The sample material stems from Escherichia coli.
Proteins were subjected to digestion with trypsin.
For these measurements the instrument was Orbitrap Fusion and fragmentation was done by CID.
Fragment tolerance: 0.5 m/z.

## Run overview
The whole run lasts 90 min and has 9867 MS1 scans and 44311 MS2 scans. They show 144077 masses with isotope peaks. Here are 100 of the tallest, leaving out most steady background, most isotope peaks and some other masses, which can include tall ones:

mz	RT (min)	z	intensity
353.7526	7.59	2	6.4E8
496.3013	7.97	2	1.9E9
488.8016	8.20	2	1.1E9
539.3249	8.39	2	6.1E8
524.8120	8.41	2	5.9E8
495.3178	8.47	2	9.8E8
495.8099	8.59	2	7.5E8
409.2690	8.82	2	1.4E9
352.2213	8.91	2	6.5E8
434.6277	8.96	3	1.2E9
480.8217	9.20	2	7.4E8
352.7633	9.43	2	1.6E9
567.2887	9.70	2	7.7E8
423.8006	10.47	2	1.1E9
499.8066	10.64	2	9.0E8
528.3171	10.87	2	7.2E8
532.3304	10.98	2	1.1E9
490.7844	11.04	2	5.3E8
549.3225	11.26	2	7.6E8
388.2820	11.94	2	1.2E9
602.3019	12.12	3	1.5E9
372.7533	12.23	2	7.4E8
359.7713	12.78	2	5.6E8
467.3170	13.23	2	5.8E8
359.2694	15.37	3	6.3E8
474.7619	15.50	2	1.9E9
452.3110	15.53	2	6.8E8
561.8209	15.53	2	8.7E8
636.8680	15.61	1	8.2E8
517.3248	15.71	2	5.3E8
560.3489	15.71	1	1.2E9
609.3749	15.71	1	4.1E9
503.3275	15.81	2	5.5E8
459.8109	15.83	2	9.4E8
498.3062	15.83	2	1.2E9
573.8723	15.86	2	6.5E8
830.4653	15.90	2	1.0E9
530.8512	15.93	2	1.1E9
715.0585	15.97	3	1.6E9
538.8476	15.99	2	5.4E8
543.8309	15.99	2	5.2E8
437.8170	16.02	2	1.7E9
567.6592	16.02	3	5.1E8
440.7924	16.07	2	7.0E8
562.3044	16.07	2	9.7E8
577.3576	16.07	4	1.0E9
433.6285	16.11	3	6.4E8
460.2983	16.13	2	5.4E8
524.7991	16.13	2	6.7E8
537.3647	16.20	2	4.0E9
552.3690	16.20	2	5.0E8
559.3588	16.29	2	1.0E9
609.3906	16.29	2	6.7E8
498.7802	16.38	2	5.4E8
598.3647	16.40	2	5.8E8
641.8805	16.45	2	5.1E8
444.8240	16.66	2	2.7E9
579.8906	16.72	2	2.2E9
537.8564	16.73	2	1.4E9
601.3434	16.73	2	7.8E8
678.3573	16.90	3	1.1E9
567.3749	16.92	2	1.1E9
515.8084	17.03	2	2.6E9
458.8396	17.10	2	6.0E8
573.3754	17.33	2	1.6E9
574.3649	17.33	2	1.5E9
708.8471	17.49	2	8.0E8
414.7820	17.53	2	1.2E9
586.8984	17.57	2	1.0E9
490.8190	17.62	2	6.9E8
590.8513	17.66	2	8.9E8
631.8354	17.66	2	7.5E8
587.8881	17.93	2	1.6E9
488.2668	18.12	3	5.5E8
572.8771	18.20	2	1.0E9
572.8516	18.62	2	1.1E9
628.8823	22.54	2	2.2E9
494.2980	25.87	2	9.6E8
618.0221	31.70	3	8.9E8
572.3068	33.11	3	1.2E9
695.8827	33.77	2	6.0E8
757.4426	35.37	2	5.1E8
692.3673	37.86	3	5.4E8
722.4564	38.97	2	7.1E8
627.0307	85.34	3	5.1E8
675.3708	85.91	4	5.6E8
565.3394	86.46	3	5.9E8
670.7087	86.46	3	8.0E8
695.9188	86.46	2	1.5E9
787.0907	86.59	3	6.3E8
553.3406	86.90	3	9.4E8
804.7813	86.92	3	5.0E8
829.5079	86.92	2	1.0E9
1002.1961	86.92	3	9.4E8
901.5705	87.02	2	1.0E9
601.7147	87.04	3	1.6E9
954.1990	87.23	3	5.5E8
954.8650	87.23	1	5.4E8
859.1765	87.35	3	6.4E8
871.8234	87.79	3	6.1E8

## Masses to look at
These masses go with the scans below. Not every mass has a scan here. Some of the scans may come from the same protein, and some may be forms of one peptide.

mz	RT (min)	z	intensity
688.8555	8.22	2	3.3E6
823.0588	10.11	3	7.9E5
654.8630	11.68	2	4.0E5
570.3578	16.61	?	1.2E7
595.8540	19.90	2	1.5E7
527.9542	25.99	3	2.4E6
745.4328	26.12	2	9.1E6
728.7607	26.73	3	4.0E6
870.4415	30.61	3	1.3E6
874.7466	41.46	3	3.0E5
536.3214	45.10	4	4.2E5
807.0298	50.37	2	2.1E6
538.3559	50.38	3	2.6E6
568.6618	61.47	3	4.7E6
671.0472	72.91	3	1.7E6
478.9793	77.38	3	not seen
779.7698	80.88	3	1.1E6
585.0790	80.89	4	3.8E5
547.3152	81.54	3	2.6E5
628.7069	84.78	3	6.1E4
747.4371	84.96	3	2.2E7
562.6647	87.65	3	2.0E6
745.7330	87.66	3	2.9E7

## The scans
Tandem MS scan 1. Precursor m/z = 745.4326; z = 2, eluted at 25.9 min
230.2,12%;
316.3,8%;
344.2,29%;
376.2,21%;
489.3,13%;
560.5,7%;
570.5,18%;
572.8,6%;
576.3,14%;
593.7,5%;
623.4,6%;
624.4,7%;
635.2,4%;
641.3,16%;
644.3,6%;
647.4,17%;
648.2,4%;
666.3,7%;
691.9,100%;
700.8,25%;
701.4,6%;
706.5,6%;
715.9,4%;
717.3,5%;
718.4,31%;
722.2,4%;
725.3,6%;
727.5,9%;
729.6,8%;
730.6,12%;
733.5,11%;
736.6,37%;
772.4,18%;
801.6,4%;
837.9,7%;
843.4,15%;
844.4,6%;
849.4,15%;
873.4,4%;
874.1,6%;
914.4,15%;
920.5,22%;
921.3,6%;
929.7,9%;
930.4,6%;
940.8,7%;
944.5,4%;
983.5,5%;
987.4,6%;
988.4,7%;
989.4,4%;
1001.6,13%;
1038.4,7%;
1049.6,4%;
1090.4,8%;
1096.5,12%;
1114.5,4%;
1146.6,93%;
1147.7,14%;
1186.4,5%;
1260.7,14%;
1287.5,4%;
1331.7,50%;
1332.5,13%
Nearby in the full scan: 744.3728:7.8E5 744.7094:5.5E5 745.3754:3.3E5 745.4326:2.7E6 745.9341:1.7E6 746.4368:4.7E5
Leading candidate: [TMT6plex]-NPEAMAASLK[TMT6plex] (99%)
Protein: Acetyl-coenzyme A carboxylase carboxyl transferase subunit alpha (accA, P0ABD6)
Interpreted peaks:
y1+	376.2
y2+	489.3
y3+	576.3
y4+	647.4
y5+	718.4
y6+	849.4
y7+	920.5
y8+	1049.6
y9+	1146.6
b1+	344.2
b3+	570.5
b4+	641.3
b5+	772.4
b6+	843.4
b7+	914.4
b8+	1001.6
b9+	1114.5
y5-NH3+	701.4
b4-H2O+	623.4
b8-H2O+	983.5
b9-H2O+	1096.5
a1+	316.3
p-H2O++	736.6
y4+ M+1	648.2
b6+ M+1	844.4
y9+ M+1	1147.7

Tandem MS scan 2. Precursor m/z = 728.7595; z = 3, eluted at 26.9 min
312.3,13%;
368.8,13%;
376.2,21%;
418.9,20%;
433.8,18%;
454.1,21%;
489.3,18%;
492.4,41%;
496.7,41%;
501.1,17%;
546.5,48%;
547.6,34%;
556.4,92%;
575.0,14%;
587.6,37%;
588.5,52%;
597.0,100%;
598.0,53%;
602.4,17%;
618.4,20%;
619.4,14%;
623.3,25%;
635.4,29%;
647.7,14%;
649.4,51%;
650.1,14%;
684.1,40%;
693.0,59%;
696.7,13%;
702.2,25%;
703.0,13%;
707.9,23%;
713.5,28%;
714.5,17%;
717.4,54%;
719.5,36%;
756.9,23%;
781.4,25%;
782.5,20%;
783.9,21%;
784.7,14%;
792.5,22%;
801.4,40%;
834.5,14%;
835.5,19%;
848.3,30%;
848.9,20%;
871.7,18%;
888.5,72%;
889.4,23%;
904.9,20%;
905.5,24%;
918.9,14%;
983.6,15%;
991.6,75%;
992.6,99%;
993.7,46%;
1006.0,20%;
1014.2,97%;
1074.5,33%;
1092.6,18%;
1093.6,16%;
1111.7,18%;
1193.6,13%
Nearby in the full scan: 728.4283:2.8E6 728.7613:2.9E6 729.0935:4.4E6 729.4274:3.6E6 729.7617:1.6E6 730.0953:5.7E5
Leading candidate: [TMT6plex]-AQGHIVAGQ[Deamidated]TPLYEIK[TMT6plex] (40%); [TMT6plex]-AQGHIVAGQTPLYEIK[TMT6plex] isolated at M+1 (15%); other (45%)
Protein: PTS system N-acetylglucosamine-specific EIICBA component (nagE, P09323), if the peptide is right
Interpreted peaks (first sequence):
y1+	376.2
y2+	489.3
y3+	618.4
y4+	781.4
y6+	991.6
b4+	623.3
b4++	312.3
b5++	368.8
b6+	835.5
b10+	1193.6
b13++	783.9
b14++	848.3
b15++	905.5
b10-H2O++	588.5
y7+ or b9+	1092.6

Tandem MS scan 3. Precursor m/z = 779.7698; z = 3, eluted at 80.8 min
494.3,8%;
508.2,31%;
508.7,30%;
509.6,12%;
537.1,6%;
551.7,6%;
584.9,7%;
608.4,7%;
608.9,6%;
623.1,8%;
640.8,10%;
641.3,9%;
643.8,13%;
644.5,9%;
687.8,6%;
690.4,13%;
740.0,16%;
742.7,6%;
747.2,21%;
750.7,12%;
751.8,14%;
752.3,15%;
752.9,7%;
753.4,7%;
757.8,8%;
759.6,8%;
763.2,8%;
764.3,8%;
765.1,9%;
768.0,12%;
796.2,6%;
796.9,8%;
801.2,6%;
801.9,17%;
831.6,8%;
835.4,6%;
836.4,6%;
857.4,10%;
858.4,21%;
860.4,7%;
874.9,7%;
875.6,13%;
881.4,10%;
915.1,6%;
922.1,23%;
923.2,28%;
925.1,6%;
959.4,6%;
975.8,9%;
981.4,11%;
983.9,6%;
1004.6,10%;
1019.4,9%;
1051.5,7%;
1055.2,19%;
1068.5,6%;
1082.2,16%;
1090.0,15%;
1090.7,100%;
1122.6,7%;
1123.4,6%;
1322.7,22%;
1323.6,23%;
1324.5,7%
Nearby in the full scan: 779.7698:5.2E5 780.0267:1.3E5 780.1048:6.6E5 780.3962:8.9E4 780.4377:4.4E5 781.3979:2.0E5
Leading candidate: [TMT6plex]-AANK[TMT6plex]GDSLASEVIEYVGR (99%)
Protein: N-acetylglucosamine repressor (nagC, P0AF22)
Interpreted peaks:
y4+	494.3
y5+	623.1
y7+	835.4
y9+	1051.5
y10+	1122.6
y12+	1322.7
y17++	1019.4
b6++	508.2
b8++	608.4
b9++	643.8
b11++	752.3
b12++	801.9
b13++	858.4
b17++	1082.2
y10+ M+1	1123.4

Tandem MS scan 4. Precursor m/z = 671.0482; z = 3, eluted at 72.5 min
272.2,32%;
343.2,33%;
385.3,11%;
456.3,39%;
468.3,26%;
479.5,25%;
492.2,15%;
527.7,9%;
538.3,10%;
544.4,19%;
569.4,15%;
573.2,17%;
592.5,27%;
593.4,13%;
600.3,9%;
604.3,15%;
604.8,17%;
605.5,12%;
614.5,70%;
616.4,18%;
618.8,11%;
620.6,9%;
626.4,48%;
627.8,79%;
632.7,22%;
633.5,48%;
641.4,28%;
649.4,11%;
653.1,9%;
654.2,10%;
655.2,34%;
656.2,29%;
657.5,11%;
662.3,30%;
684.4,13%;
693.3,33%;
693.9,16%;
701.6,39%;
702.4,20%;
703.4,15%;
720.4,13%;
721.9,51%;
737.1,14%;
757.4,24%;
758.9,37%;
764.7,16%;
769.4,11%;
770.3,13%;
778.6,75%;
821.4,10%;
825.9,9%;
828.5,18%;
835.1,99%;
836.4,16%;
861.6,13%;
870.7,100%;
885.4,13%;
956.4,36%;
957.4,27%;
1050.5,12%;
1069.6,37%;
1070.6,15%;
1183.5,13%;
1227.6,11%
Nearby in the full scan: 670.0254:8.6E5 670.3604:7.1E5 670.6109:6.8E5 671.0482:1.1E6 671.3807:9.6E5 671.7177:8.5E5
Leading candidate: SADK[TMT6plex]APLAAEAMGIIAPR (99%)
Protein: Acetyl-coenzyme A carboxylase carboxyl transferase subunit alpha (accA, P0ABD6)
Interpreted peaks:
y2+	272.2
y3+	343.2
y4+	456.3
y5+	569.4
y6+	626.4
y7+	757.4
y8+	828.5
y9++	479.5
y13++	655.2
b8++	492.2
b9++	527.7
b10+	1183.5
b10++	592.5
b11++	627.8
b12++	693.3
b13++	721.9
b14++	778.6
b15++	835.1
b16++	870.7
b14-H2O++	769.4
b15-H2O++	825.9
b16-H2O++	861.6
b11-H2O++ or y16+++	618.8
b5-H2O+ or b12-H2O++	684.4

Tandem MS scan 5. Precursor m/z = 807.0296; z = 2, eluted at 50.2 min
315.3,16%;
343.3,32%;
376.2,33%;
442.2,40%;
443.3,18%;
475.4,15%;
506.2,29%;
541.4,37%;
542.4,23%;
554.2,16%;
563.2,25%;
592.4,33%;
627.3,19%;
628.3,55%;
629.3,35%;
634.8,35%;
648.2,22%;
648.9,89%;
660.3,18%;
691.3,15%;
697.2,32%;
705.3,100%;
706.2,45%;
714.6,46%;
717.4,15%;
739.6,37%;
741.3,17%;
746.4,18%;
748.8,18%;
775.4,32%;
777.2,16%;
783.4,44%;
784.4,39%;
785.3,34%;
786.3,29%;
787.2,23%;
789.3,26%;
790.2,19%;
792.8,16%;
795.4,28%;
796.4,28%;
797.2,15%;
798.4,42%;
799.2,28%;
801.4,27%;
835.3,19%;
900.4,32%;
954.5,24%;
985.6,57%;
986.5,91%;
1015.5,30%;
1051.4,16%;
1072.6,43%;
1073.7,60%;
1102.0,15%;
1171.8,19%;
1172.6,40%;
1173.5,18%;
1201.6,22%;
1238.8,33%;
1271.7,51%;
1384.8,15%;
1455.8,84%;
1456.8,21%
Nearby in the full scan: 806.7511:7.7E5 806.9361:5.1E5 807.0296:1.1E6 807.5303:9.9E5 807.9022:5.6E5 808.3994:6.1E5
Leading candidate: [TMT6plex]-IVVSPAAGTIVK[TMT6plex] (99%)
Protein: PTS system N-acetylglucosamine-specific EIICBA component (nagE, P09323)
Interpreted peaks:
y1+	376.2
y2+	475.4
y5+	746.4
y8+	985.6
y9+	1072.6
y10+	1171.8
b1+	343.3
b2+	442.2
b3+	541.4
b4+	628.3
a1+	315.3

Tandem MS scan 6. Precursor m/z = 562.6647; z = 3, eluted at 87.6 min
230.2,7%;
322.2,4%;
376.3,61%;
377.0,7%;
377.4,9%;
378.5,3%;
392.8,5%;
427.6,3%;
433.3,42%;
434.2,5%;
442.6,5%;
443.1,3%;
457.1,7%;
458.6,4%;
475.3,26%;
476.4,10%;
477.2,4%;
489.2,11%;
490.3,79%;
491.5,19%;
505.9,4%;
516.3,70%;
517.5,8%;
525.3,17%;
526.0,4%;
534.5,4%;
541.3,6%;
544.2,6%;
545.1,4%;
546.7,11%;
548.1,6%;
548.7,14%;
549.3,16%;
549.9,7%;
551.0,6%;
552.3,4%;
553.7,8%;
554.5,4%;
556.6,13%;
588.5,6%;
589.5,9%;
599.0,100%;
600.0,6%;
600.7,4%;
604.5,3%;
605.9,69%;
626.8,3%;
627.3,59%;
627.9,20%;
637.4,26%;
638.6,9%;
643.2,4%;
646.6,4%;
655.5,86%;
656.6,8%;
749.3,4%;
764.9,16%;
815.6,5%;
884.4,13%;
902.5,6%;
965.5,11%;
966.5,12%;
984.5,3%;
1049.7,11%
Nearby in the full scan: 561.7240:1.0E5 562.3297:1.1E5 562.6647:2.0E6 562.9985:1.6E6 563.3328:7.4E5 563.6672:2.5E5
Leading candidate: [TMT6plex]-LPDFLSFFGGK[TMT6plex] (99%)
Protein: PTS system N-acetylglucosamine-specific EIICBA component (nagE, P09323)
Interpreted peaks:
y1+	376.3
y2+	433.3
y3+	490.3
y4+	637.4
y5++	392.8
y7+	984.5
b5+	815.6
b6+	902.5
b7+	1049.7
b7++	525.3
b8++	599.0
b9++	627.3
b7-H2O++	516.3
y2+ M+1	434.2

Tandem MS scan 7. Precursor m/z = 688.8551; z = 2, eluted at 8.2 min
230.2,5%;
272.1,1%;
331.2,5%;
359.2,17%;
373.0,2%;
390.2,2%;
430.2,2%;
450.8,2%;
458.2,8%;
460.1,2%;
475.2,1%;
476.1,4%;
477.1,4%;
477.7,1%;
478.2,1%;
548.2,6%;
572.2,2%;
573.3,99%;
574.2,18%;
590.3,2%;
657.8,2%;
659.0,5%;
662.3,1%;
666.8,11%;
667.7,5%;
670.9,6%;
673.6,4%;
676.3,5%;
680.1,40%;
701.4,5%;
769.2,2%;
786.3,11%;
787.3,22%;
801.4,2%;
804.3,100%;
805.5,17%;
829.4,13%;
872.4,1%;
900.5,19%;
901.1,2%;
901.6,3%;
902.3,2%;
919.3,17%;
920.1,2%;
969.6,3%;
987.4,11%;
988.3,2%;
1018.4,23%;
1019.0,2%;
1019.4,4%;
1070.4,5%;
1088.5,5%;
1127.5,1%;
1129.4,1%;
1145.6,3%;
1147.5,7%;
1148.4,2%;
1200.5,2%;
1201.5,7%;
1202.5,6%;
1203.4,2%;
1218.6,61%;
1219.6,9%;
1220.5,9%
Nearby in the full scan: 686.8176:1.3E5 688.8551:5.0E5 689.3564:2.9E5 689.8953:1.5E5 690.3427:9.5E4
Leading candidate: [TMT6plex]-EVDQQASTGGR (99%)
Protein: N-acetylglucosamine repressor (nagC, P0AF22)
Interpreted peaks:
y4+	390.2
y5+	477.1
y6+	548.2
y7+	676.3
y8+	804.3
y9+	919.3
y10+	1018.4
b1+	359.2
b2+	458.2
b3+	573.3
b4+	701.4
b5+	829.4
b6+	900.5
b7+	987.4
b8+	1088.5
b9+	1145.6
b10+	1202.5
y4-NH3+	373.0
y8-H2O+	786.3
y8-NH3+	787.3
b7-H2O+	969.6
b8-H2O+	1070.4
b9-H2O+	1127.5
a1+	331.2
a2+	430.2
a5+	801.4
p-H2O++	680.1
b3+ M+1	574.2
y8+ M+1	805.5
y9+ M+1	920.1
b7+ M+1	988.3
b10+ M+1	1203.4

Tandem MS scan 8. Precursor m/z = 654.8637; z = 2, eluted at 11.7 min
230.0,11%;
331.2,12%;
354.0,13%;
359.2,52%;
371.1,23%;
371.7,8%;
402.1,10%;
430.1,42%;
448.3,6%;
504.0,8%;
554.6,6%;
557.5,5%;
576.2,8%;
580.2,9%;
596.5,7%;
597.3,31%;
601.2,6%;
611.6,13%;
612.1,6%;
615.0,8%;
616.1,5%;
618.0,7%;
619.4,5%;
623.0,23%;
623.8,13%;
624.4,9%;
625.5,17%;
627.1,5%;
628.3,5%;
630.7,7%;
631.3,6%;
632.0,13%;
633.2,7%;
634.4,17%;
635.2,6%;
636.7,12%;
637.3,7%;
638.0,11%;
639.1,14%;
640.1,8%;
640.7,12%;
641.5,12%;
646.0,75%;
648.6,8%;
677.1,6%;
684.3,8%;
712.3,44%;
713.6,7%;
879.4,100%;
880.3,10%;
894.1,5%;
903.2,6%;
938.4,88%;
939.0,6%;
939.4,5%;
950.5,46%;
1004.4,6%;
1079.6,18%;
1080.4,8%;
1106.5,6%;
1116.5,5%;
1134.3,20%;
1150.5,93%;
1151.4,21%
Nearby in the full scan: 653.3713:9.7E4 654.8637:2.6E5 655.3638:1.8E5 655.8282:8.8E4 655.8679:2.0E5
Leading candidate: [TMT6plex]-EAPGQPEPVR (95%)
Protein: LPS-assembly protein LptD (lptD, Q8XA13)
Interpreted peaks:
y3+	371.1
y5+	597.3
y8+	879.4
y9+	950.5
b1+	359.2
b2+	430.1
b5+	712.3
b7+	938.4
b9+	1134.3
y5-NH3+	580.2
b9-H2O+	1116.5
a1+	331.2
a2+	402.1
a5+	684.3
a9+	1106.5
y3-NH3+ or y6-H2O++	354.0
p-H2O++	646.0
y8+ M+1	880.3

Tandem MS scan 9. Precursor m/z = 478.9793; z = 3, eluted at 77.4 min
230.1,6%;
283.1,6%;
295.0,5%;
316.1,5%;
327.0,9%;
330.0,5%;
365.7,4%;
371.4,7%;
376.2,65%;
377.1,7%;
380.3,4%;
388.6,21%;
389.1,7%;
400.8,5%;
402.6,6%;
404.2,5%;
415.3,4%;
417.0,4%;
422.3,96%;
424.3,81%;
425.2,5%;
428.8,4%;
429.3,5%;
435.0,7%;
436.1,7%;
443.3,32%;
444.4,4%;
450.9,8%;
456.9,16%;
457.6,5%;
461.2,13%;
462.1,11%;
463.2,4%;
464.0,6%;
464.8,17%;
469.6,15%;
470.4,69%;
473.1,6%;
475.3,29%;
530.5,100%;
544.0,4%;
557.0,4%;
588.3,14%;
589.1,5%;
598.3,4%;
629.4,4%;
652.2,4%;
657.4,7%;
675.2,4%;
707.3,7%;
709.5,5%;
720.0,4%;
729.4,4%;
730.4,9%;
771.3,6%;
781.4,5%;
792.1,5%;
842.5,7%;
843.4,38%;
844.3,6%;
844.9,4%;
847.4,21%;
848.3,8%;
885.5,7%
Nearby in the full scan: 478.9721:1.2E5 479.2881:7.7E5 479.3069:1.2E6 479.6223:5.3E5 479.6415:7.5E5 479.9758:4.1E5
Leading candidate: [TMT6plex]-SAIGAFALVK[TMT6plex] (90%)
Protein: N-acetylglucosamine repressor (nagC, P0AF22)
Interpreted peaks:
y1+	376.2
y2+	475.3
y3+	588.3
b5+	629.4
b6++	388.6
b7+	847.4
b7++	424.3
b9++	530.5
y1+ M+1	377.1
y3+ M+1	589.1
b7+ M+1	848.3

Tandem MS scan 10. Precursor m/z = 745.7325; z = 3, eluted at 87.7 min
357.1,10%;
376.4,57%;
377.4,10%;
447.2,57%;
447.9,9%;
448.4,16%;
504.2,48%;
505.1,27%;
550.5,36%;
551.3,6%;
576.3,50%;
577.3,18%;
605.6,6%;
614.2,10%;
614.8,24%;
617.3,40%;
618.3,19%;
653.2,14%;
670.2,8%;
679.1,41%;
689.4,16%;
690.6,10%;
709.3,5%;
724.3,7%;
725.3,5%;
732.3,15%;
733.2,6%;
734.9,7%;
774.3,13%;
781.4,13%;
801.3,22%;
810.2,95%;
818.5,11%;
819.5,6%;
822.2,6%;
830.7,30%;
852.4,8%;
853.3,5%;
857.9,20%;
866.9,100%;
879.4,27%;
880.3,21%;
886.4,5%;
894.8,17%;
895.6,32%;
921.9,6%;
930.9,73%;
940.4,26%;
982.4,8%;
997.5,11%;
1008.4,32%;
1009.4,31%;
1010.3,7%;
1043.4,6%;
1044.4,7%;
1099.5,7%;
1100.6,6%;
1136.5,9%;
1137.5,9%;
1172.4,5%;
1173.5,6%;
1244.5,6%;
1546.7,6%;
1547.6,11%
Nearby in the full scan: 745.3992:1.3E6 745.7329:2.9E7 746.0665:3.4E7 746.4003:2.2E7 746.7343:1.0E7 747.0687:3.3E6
Leading candidate: [Acetyl]-SLNFLDFEQPIAELEAK[TMT6plex] (99%)
Protein: Acetyl-coenzyme A carboxylase carboxyl transferase subunit alpha (accA, P0ABD6)
Interpreted peaks:
y1+	376.4
y2+	447.2
y3+	576.3
y4+	689.4
y5+	818.5
y8+	1099.5
y8++	550.5
y9++	614.8
y10++	679.1
y12++	810.2
y13++	866.9
y14++	940.4
y15++	997.5
b3+	357.1
b4+	504.2
b6+	732.3
b7+	879.4
b8+	1008.4
b9+	1136.5
b12++	709.3
b13+	1546.7
b13++	774.3
b14++	830.7
b15++	894.8
b16++	930.9
y16-H2O++	1044.4
b5+ or b10++	617.3
y13-NH3++ or y13-H2O++	857.9
y1+ M+1	377.4
y3+ M+1	577.3
b6+ M+1	733.2
y5+ M+1	819.5
y8+ M+1	1100.6

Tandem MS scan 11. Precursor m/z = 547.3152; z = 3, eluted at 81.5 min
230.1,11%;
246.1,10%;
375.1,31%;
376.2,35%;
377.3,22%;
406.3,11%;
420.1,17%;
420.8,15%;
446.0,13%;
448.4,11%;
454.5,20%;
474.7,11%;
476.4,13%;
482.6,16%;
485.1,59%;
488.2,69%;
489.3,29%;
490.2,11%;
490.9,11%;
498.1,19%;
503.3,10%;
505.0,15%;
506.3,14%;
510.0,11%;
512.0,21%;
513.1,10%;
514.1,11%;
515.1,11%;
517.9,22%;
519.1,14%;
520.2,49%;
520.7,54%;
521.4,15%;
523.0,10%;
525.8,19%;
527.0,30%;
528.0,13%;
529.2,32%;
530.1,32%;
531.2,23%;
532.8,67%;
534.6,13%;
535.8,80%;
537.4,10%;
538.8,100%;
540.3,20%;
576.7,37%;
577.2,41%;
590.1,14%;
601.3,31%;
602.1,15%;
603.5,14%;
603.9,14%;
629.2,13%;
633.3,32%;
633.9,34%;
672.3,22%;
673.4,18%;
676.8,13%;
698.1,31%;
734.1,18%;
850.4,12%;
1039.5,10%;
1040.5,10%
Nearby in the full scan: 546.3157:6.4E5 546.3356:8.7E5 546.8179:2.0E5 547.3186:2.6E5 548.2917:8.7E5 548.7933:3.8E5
Leading candidate: [TMT6plex]-GVGEGPIEAIIEAR (90%)
Protein: DNA polymerase III subunit alpha (dnaE, Q8X8X5)
Interpreted peaks:
y2+	246.1
y3+	375.1
y4+	488.2
y5+	601.3
y6+	672.3
y9++	506.3
y10++	534.6
b5+	629.2
b7++	420.1
b8++	485.1
b9+	1039.5
b9++	520.7
b10++	577.2
b11++	633.9
b12++	698.1
y4+ M+1	489.3
y5+ M+1	602.1

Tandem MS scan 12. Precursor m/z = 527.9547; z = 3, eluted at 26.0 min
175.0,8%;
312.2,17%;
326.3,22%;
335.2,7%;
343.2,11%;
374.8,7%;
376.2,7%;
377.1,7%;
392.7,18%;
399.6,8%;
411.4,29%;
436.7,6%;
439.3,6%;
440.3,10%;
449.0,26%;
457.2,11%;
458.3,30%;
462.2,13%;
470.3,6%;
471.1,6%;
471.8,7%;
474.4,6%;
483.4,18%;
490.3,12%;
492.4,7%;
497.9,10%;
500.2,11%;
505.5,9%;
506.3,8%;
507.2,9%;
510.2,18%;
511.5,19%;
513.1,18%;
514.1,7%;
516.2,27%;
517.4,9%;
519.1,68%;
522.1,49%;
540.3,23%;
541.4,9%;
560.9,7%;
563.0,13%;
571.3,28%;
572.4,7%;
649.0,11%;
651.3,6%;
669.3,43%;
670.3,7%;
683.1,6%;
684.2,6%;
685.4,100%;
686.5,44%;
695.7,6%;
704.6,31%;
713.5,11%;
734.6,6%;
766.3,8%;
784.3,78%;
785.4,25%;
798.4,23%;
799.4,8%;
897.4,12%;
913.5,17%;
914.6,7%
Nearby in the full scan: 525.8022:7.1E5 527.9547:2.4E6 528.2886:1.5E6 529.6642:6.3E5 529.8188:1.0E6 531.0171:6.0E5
Leading candidate: [TMT6plex]-LDINIDEEVHR (99%)
Protein: Acetyl-coenzyme A carboxylase carboxyl transferase subunit alpha (accA, P0ABD6)
Interpreted peaks:
y1+	175.0
y2+	312.2
y4+	540.3
y5+	669.3
y5++	335.2
y6+	784.3
y6++	392.7
y7+	897.4
y9++	563.0
b1+	343.2
b2+	458.3
b3+	571.3
b4+	685.4
b5+	798.4
b6+	913.5
b6++	457.2
b10++	704.6
y5-H2O+	651.3
y5-H2O++	326.3
y6-H2O+	766.3
y7-H2O++ or b2-H2O+	440.3
y4+ M+1	541.4
b3+ M+1	572.4
y5+ M+1	670.3
b4+ M+1	686.5
y6+ M+1	785.4
b5+ M+1	799.4
b6+ M+1	914.6

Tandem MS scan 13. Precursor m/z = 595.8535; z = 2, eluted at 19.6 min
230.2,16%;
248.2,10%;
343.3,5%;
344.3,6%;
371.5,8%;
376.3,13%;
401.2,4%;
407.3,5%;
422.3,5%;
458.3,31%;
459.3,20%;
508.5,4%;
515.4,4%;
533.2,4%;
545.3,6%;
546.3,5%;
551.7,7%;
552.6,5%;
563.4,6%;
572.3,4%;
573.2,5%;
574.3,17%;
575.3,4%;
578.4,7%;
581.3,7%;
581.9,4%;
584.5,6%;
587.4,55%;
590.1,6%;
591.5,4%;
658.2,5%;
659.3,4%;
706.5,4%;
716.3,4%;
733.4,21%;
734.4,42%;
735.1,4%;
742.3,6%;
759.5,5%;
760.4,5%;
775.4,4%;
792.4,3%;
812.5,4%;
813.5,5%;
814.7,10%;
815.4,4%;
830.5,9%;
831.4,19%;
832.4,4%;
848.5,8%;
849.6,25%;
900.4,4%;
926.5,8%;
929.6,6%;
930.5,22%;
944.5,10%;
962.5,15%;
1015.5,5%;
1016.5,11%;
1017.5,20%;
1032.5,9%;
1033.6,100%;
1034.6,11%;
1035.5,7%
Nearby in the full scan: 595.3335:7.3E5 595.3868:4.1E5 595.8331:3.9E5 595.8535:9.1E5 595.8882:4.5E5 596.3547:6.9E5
Leading candidate: [TMT6plex]-IDSLTAVSR (99%)
Protein: Acetyl-coenzyme A carboxylase carboxyl transferase subunit alpha (accA, P0ABD6)
Interpreted peaks:
y5+	533.2
y7+	733.4
y8+	848.5
b2+	458.3
b3+	545.3
b5+	759.5
b6+	830.5
b7+	929.6
b8+	1016.5
y7-NH3+	716.3
y8-NH3+	831.4
b6-H2O+	812.5
y8-NH3+ M+1	832.4

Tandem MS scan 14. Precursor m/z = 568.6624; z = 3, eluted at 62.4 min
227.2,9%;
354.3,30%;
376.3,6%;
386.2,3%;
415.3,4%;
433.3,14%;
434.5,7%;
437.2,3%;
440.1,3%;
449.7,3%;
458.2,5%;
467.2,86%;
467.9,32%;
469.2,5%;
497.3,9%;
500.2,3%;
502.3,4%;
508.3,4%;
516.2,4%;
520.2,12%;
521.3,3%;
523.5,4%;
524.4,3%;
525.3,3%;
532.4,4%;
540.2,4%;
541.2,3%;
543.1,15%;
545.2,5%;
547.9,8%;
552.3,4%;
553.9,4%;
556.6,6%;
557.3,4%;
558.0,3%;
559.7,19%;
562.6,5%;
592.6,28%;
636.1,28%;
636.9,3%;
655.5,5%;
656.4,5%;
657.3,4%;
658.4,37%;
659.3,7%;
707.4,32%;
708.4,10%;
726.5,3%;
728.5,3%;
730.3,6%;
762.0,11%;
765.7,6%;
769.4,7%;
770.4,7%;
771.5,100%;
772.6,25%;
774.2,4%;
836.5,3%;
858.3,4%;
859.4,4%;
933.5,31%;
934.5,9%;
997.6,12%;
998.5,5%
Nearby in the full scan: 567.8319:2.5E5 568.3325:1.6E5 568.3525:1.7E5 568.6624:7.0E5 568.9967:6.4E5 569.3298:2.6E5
Leading candidate: [TMT6plex]-IDSIIPEPLGGAHR (99%)
Protein: Acetyl-coenzyme A carboxylase carboxyl transferase subunit alpha (accA, P0ABD6)
Interpreted peaks:
y5+	497.3
y7+	707.4
y7++	354.3
y8+	836.5
y9+	933.5
y9++	467.2
b2+	458.2
b4+	658.4
b5+	771.5
b7+	997.6
b8++	547.9
b4+ M+1	659.3
y7+ M+1	708.4
b5+ M+1	772.6
y9+ M+1	934.5
b7+ M+1	998.5

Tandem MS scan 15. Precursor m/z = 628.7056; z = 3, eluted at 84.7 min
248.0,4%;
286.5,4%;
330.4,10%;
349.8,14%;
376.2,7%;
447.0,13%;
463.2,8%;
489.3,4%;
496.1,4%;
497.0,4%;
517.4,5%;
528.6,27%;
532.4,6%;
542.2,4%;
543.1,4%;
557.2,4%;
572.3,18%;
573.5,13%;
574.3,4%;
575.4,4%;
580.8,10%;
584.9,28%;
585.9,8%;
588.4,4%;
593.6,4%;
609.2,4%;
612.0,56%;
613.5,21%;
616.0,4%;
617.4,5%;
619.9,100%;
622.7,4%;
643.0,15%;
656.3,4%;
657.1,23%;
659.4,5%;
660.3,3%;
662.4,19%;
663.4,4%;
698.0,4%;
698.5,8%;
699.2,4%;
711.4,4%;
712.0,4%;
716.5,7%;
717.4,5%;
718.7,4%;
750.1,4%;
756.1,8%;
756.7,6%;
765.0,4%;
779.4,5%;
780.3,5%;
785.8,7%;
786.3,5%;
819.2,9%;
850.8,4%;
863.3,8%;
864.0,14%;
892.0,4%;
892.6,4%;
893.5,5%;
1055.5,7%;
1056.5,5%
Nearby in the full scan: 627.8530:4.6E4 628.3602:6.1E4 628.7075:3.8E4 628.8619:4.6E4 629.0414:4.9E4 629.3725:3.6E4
Leading candidate: [TMT6plex]-LESGYLYLGSPVK[TMT6plex] (90%)
Protein: Protein YrdA (yrdA, P0A9W9)
Interpreted peaks:
y1+	376.2
y3+	572.3
y4+	659.4
y4++	330.4
y5+	716.5
b5+	779.4
b6+	892.6
b6++	447.0
b7+	1055.5
b7++	528.6
b8++	584.9
b9++	613.5
b10++	657.1
b7+ M+1	1056.5

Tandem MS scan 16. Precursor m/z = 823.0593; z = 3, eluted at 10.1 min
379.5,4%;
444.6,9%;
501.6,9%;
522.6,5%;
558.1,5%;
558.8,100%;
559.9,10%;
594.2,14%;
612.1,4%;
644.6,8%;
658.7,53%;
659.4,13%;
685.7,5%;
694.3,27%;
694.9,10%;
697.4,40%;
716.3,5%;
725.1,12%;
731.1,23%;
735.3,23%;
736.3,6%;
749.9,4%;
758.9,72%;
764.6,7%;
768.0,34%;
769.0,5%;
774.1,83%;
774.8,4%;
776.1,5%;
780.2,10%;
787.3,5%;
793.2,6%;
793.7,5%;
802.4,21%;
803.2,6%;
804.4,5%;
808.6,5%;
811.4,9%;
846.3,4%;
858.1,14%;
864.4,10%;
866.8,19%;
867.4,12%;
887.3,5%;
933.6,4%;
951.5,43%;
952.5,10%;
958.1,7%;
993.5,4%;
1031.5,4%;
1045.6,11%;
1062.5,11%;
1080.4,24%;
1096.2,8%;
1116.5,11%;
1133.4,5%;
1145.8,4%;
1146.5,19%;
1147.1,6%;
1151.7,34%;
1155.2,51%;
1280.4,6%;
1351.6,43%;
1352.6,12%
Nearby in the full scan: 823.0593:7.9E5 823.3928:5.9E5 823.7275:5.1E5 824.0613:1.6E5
Leading candidate: [TMT6plex]-NREEENDAEAESEK[TMT6plex]TEE (99%)
Protein: Sec-independent protein translocase protein TatC (tatC, P69424)
Interpreted peaks:
y4+	735.3
y5+	864.4
y6+	951.5
y7+	1080.4
y9+	1280.4
y10+	1351.6
b5+	887.3
b5++	444.6
b6++	501.6
b7+	1116.5
b7++	558.8
b8++	594.2
b9++	658.7
b10++	694.3
b11++	758.9
b12++	802.4
b13++	866.8
b14++	1045.6
b14+++	697.4
b15++	1096.2
b15+++	731.1
b16+++	774.1
b11-H2O++	749.9
b13-H2O++	858.1
y16++ or y7-H2O+	1062.5
y8+ or b16-H2O++	1151.7
y4+ M+1	736.3
y6+ M+1	952.5
y10+ M+1	1352.6

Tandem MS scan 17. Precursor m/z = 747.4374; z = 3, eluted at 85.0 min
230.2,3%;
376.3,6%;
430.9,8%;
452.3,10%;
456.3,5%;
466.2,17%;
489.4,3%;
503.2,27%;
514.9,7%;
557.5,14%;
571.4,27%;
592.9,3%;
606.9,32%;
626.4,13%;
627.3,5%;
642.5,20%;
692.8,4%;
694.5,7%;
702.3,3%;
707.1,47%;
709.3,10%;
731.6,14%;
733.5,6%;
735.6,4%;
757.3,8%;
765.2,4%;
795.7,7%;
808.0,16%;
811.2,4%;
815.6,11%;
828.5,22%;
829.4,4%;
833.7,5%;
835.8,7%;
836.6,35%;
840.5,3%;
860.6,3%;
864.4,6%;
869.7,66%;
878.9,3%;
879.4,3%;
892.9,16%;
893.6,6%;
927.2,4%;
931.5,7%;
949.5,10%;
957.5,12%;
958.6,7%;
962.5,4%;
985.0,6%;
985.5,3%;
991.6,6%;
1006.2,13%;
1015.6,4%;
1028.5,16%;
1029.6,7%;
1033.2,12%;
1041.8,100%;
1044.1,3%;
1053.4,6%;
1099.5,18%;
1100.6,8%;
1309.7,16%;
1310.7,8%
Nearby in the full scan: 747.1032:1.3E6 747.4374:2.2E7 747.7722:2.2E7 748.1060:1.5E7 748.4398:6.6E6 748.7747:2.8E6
Compared with scan 4, the neutral mass is about 229.17 Da heavier. The peaks in common include scan 4's y4+, y6+, y7+ and y8+. Shifted by that mass, divided by the ion's charge: that scan's b9++ to 642.5, b10++ to 707.1, b12++ to 808.0, b13++ to 836.6, b14++ to 892.9.
Leading candidate: [TMT6plex]-SADK[TMT6plex]APLAAEAMGIIAPR (99%)
Protein: Acetyl-coenzyme A carboxylase carboxyl transferase subunit alpha (accA, P0ABD6)
Interpreted peaks:
y4+	456.3
y6+	626.4
y7+	757.3
y8+	828.5
y9+	957.5
y11+	1099.5
y13+	1309.7
y15++	869.7
y16++	927.2
y17++	962.5
b3+	503.2
b4++	430.9
b5+	931.5
b5++	466.2
b7++	571.4
b9++	642.5
b10++	707.1
b12++	808.0
b13++	836.6
b14++	892.9
b15++	949.5
b16++	985.0
b11-H2O++	733.5
y12++ or b8++	606.9
y10+ or b6+	1028.5
y6+ M+1	627.3
y8+ M+1	829.4
y9+ M+1	958.6
y11+ M+1	1100.6
y13+ M+1	1310.7

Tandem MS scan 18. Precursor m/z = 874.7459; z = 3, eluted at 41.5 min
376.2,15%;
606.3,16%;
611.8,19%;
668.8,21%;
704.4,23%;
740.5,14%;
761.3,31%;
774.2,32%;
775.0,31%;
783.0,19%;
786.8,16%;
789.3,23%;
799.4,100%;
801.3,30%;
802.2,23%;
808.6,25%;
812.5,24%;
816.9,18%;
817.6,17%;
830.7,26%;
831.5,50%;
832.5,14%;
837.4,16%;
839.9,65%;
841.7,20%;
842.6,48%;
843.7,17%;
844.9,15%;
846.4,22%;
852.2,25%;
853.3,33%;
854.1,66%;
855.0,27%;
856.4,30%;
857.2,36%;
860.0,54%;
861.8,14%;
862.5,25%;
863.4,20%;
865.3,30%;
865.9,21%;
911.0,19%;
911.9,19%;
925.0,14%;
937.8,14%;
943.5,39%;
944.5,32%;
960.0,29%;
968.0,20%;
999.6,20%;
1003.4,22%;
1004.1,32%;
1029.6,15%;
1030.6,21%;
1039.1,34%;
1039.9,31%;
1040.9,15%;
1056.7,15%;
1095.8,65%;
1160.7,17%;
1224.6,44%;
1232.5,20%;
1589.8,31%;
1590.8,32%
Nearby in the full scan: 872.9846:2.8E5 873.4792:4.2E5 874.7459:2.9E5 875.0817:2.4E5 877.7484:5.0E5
Leading candidate: [TMT6plex]-C[Carbamidomethyl]HC[Carbamidomethyl]GNFGC[Carbamidomethyl]LETIAANAAIEQR isolated at M+1 (50%); [TMT6plex]-C[Carbamidomethyl]HC[Carbamidomethyl]GN[Deamidated]FGC[Carbamidomethyl]LETIAANAAIEQR (25%); [TMT6plex]-C[Carbamidomethyl]HC[Carbamidomethyl]GNFGC[Carbamidomethyl]LETIAAN[Deamidated]AAIEQR (15%); [TMT6plex]-C[Carbamidomethyl]HC[Carbamidomethyl]GNFGC[Carbamidomethyl]LETIAANAAIEQ[Deamidated]R (5%)
Protein: N-acetylglucosamine repressor (nagC, P0AF22)
Interpreted peaks (first sequence):
y7+	801.3
y9+	943.5
y10+	1056.7
b8++	611.8
b12++	839.9
b14++	911.0
b16++	1003.4
b17++	1039.1
b18++	1095.8
b20++	1224.6
b15++ or y18++	968.0

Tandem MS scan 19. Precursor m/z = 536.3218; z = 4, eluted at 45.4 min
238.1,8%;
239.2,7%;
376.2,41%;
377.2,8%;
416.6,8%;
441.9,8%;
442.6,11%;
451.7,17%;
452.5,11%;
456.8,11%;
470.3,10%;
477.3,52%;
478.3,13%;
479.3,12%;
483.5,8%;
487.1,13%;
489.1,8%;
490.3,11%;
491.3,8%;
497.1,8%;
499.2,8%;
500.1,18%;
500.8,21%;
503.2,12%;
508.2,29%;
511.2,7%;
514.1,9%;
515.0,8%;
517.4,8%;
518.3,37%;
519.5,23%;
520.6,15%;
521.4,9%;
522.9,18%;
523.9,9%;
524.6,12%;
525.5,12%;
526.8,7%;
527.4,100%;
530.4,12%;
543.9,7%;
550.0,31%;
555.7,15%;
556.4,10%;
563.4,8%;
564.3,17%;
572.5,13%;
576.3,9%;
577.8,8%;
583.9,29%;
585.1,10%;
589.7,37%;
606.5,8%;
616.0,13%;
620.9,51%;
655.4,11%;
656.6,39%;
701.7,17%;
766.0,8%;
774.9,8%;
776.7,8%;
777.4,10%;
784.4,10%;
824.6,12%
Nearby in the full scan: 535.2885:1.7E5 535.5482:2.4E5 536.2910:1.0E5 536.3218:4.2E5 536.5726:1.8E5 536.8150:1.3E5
Leading candidate: [TMT6plex]-IQIAEQSQLAPASVTK[TMT6plex] (99%)
Protein: N-acetylglucosamine repressor (nagC, P0AF22)
Interpreted peaks:
y1+	376.2
y2+	477.3
y3+	576.3
y8++	508.2
y9++	572.5
y10++	616.0
b4+	655.4
b5+	784.4
b8++	564.3
b9++	620.9
b10++	656.6
y8-H2O++	499.2
a3+	556.4
y1+ M+1	377.2
y2+ M+1	478.3

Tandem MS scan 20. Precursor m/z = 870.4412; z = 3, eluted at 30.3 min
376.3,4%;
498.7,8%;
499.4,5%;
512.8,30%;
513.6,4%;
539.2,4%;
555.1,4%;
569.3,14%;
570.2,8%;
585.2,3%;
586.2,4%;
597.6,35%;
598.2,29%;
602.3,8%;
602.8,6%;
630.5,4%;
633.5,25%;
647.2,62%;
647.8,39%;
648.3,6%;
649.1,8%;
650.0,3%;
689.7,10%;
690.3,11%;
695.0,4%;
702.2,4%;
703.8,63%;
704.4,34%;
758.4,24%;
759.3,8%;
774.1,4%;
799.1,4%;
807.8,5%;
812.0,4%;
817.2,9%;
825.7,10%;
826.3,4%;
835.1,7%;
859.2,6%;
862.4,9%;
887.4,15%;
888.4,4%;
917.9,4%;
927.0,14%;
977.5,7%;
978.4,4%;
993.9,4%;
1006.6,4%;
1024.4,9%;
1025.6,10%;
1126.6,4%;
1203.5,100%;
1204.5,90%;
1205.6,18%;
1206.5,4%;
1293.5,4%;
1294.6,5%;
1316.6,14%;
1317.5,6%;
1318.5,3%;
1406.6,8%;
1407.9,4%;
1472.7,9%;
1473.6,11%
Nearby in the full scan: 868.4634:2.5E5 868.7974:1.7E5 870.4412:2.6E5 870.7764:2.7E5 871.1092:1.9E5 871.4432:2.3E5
Leading candidate: [TMT6plex]-EQVGDEHIGVIPEDC[Carbamidomethyl]YYK[TMT6plex] (99%)
Protein: Uridine kinase (udk, P0A8F6)
Interpreted peaks:
y1+	376.3
y2+	539.2
y4+	862.4
y5+	977.5
y7+	1203.5
y7++	602.3
y8+	1316.6
y10+	1472.7
b3+	586.2
b5+	758.4
b6+	887.4
b7+	1024.4
b7++	512.8
b9++	597.6
b10+	1293.5
b10++	647.2
b11+	1406.6
b11++	703.8
b13++	817.2
b11-H2O++	695.0
b8++ or b3-NH3+	569.3
b5+ M+1	759.3
b6+ M+1	888.4
y5+ M+1	978.4
y7+ M+1	1204.5
y8+ M+1	1317.5

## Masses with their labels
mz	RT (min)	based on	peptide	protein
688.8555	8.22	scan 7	[TMT6plex]-EVDQQASTGGR	nagC
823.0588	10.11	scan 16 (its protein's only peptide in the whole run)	[TMT6plex]-NREEENDAEAESEK[TMT6plex]TEE	tatC (rests on one peptide)
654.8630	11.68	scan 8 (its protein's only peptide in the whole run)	[TMT6plex]-EAPGQPEPVR	lptD (rests on one peptide)
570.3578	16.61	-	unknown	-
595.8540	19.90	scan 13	[TMT6plex]-IDSLTAVSR	accA
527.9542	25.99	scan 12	[TMT6plex]-LDINIDEEVHR	accA
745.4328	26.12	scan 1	[TMT6plex]-NPEAMAASLK[TMT6plex]	accA
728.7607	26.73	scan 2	[TMT6plex]-AQGHIVAGQ[Deamidated]TPLYEIK[TMT6plex] (only a guess)	nagE, if the peptide is right
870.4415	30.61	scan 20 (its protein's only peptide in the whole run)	[TMT6plex]-EQVGDEHIGVIPEDC[Carbamidomethyl]YYK[TMT6plex]	udk (rests on one peptide)
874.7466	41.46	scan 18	[TMT6plex]-C[Carbamidomethyl]HC[Carbamidomethyl]GNFGC[Carbamidomethyl]LETIAANAAIEQR isolated at M+1 (uncertain)	nagC
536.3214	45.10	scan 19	[TMT6plex]-IQIAEQSQLAPASVTK[TMT6plex]	nagC
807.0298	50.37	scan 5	[TMT6plex]-IVVSPAAGTIVK[TMT6plex]	nagE
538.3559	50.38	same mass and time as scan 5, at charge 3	[TMT6plex]-IVVSPAAGTIVK[TMT6plex]	nagE
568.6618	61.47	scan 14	[TMT6plex]-IDSIIPEPLGGAHR	accA
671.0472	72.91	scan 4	SADK[TMT6plex]APLAAEAMGIIAPR	accA
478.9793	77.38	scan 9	[TMT6plex]-SAIGAFALVK[TMT6plex]	nagC
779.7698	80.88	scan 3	[TMT6plex]-AANK[TMT6plex]GDSLASEVIEYVGR	nagC
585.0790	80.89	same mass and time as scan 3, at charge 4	[TMT6plex]-AANK[TMT6plex]GDSLASEVIEYVGR	nagC
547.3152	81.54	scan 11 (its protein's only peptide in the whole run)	[TMT6plex]-GVGEGPIEAIIEAR	dnaE (rests on one peptide)
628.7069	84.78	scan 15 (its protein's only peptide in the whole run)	[TMT6plex]-LESGYLYLGSPVK[TMT6plex]	yrdA (rests on one peptide)
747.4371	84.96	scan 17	[TMT6plex]-SADK[TMT6plex]APLAAEAMGIIAPR	accA
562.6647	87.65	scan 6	[TMT6plex]-LPDFLSFFGGK[TMT6plex]	nagE
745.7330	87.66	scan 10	[Acetyl]-SLNFLDFEQPIAELEAK[TMT6plex]	accA

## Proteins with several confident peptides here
- Scans 1, 4, 10, 12, 13, 14 and 17: 6 peptides of Acetyl-coenzyme A carboxylase carboxyl transferase subunit alpha (accA, P0ABD6). These scans cover residues 2-27, 32-42, 240-257 and 264-287 of its 319 residues.
- Scans 3, 7, 9, 18 and 19: 5 peptides of N-acetylglucosamine repressor (nagC, P0AF22). These scans cover residues 36-51, 64-74, 257-277, 303-320 and 382-391 of its 406 residues.
- Scans 5 and 6: 2 peptides of PTS system N-acetylglucosamine-specific EIICBA component (nagE, P09323). These scans cover residues 120-130 and 537-548 of its 648 residues. Scan 2 may belong here too.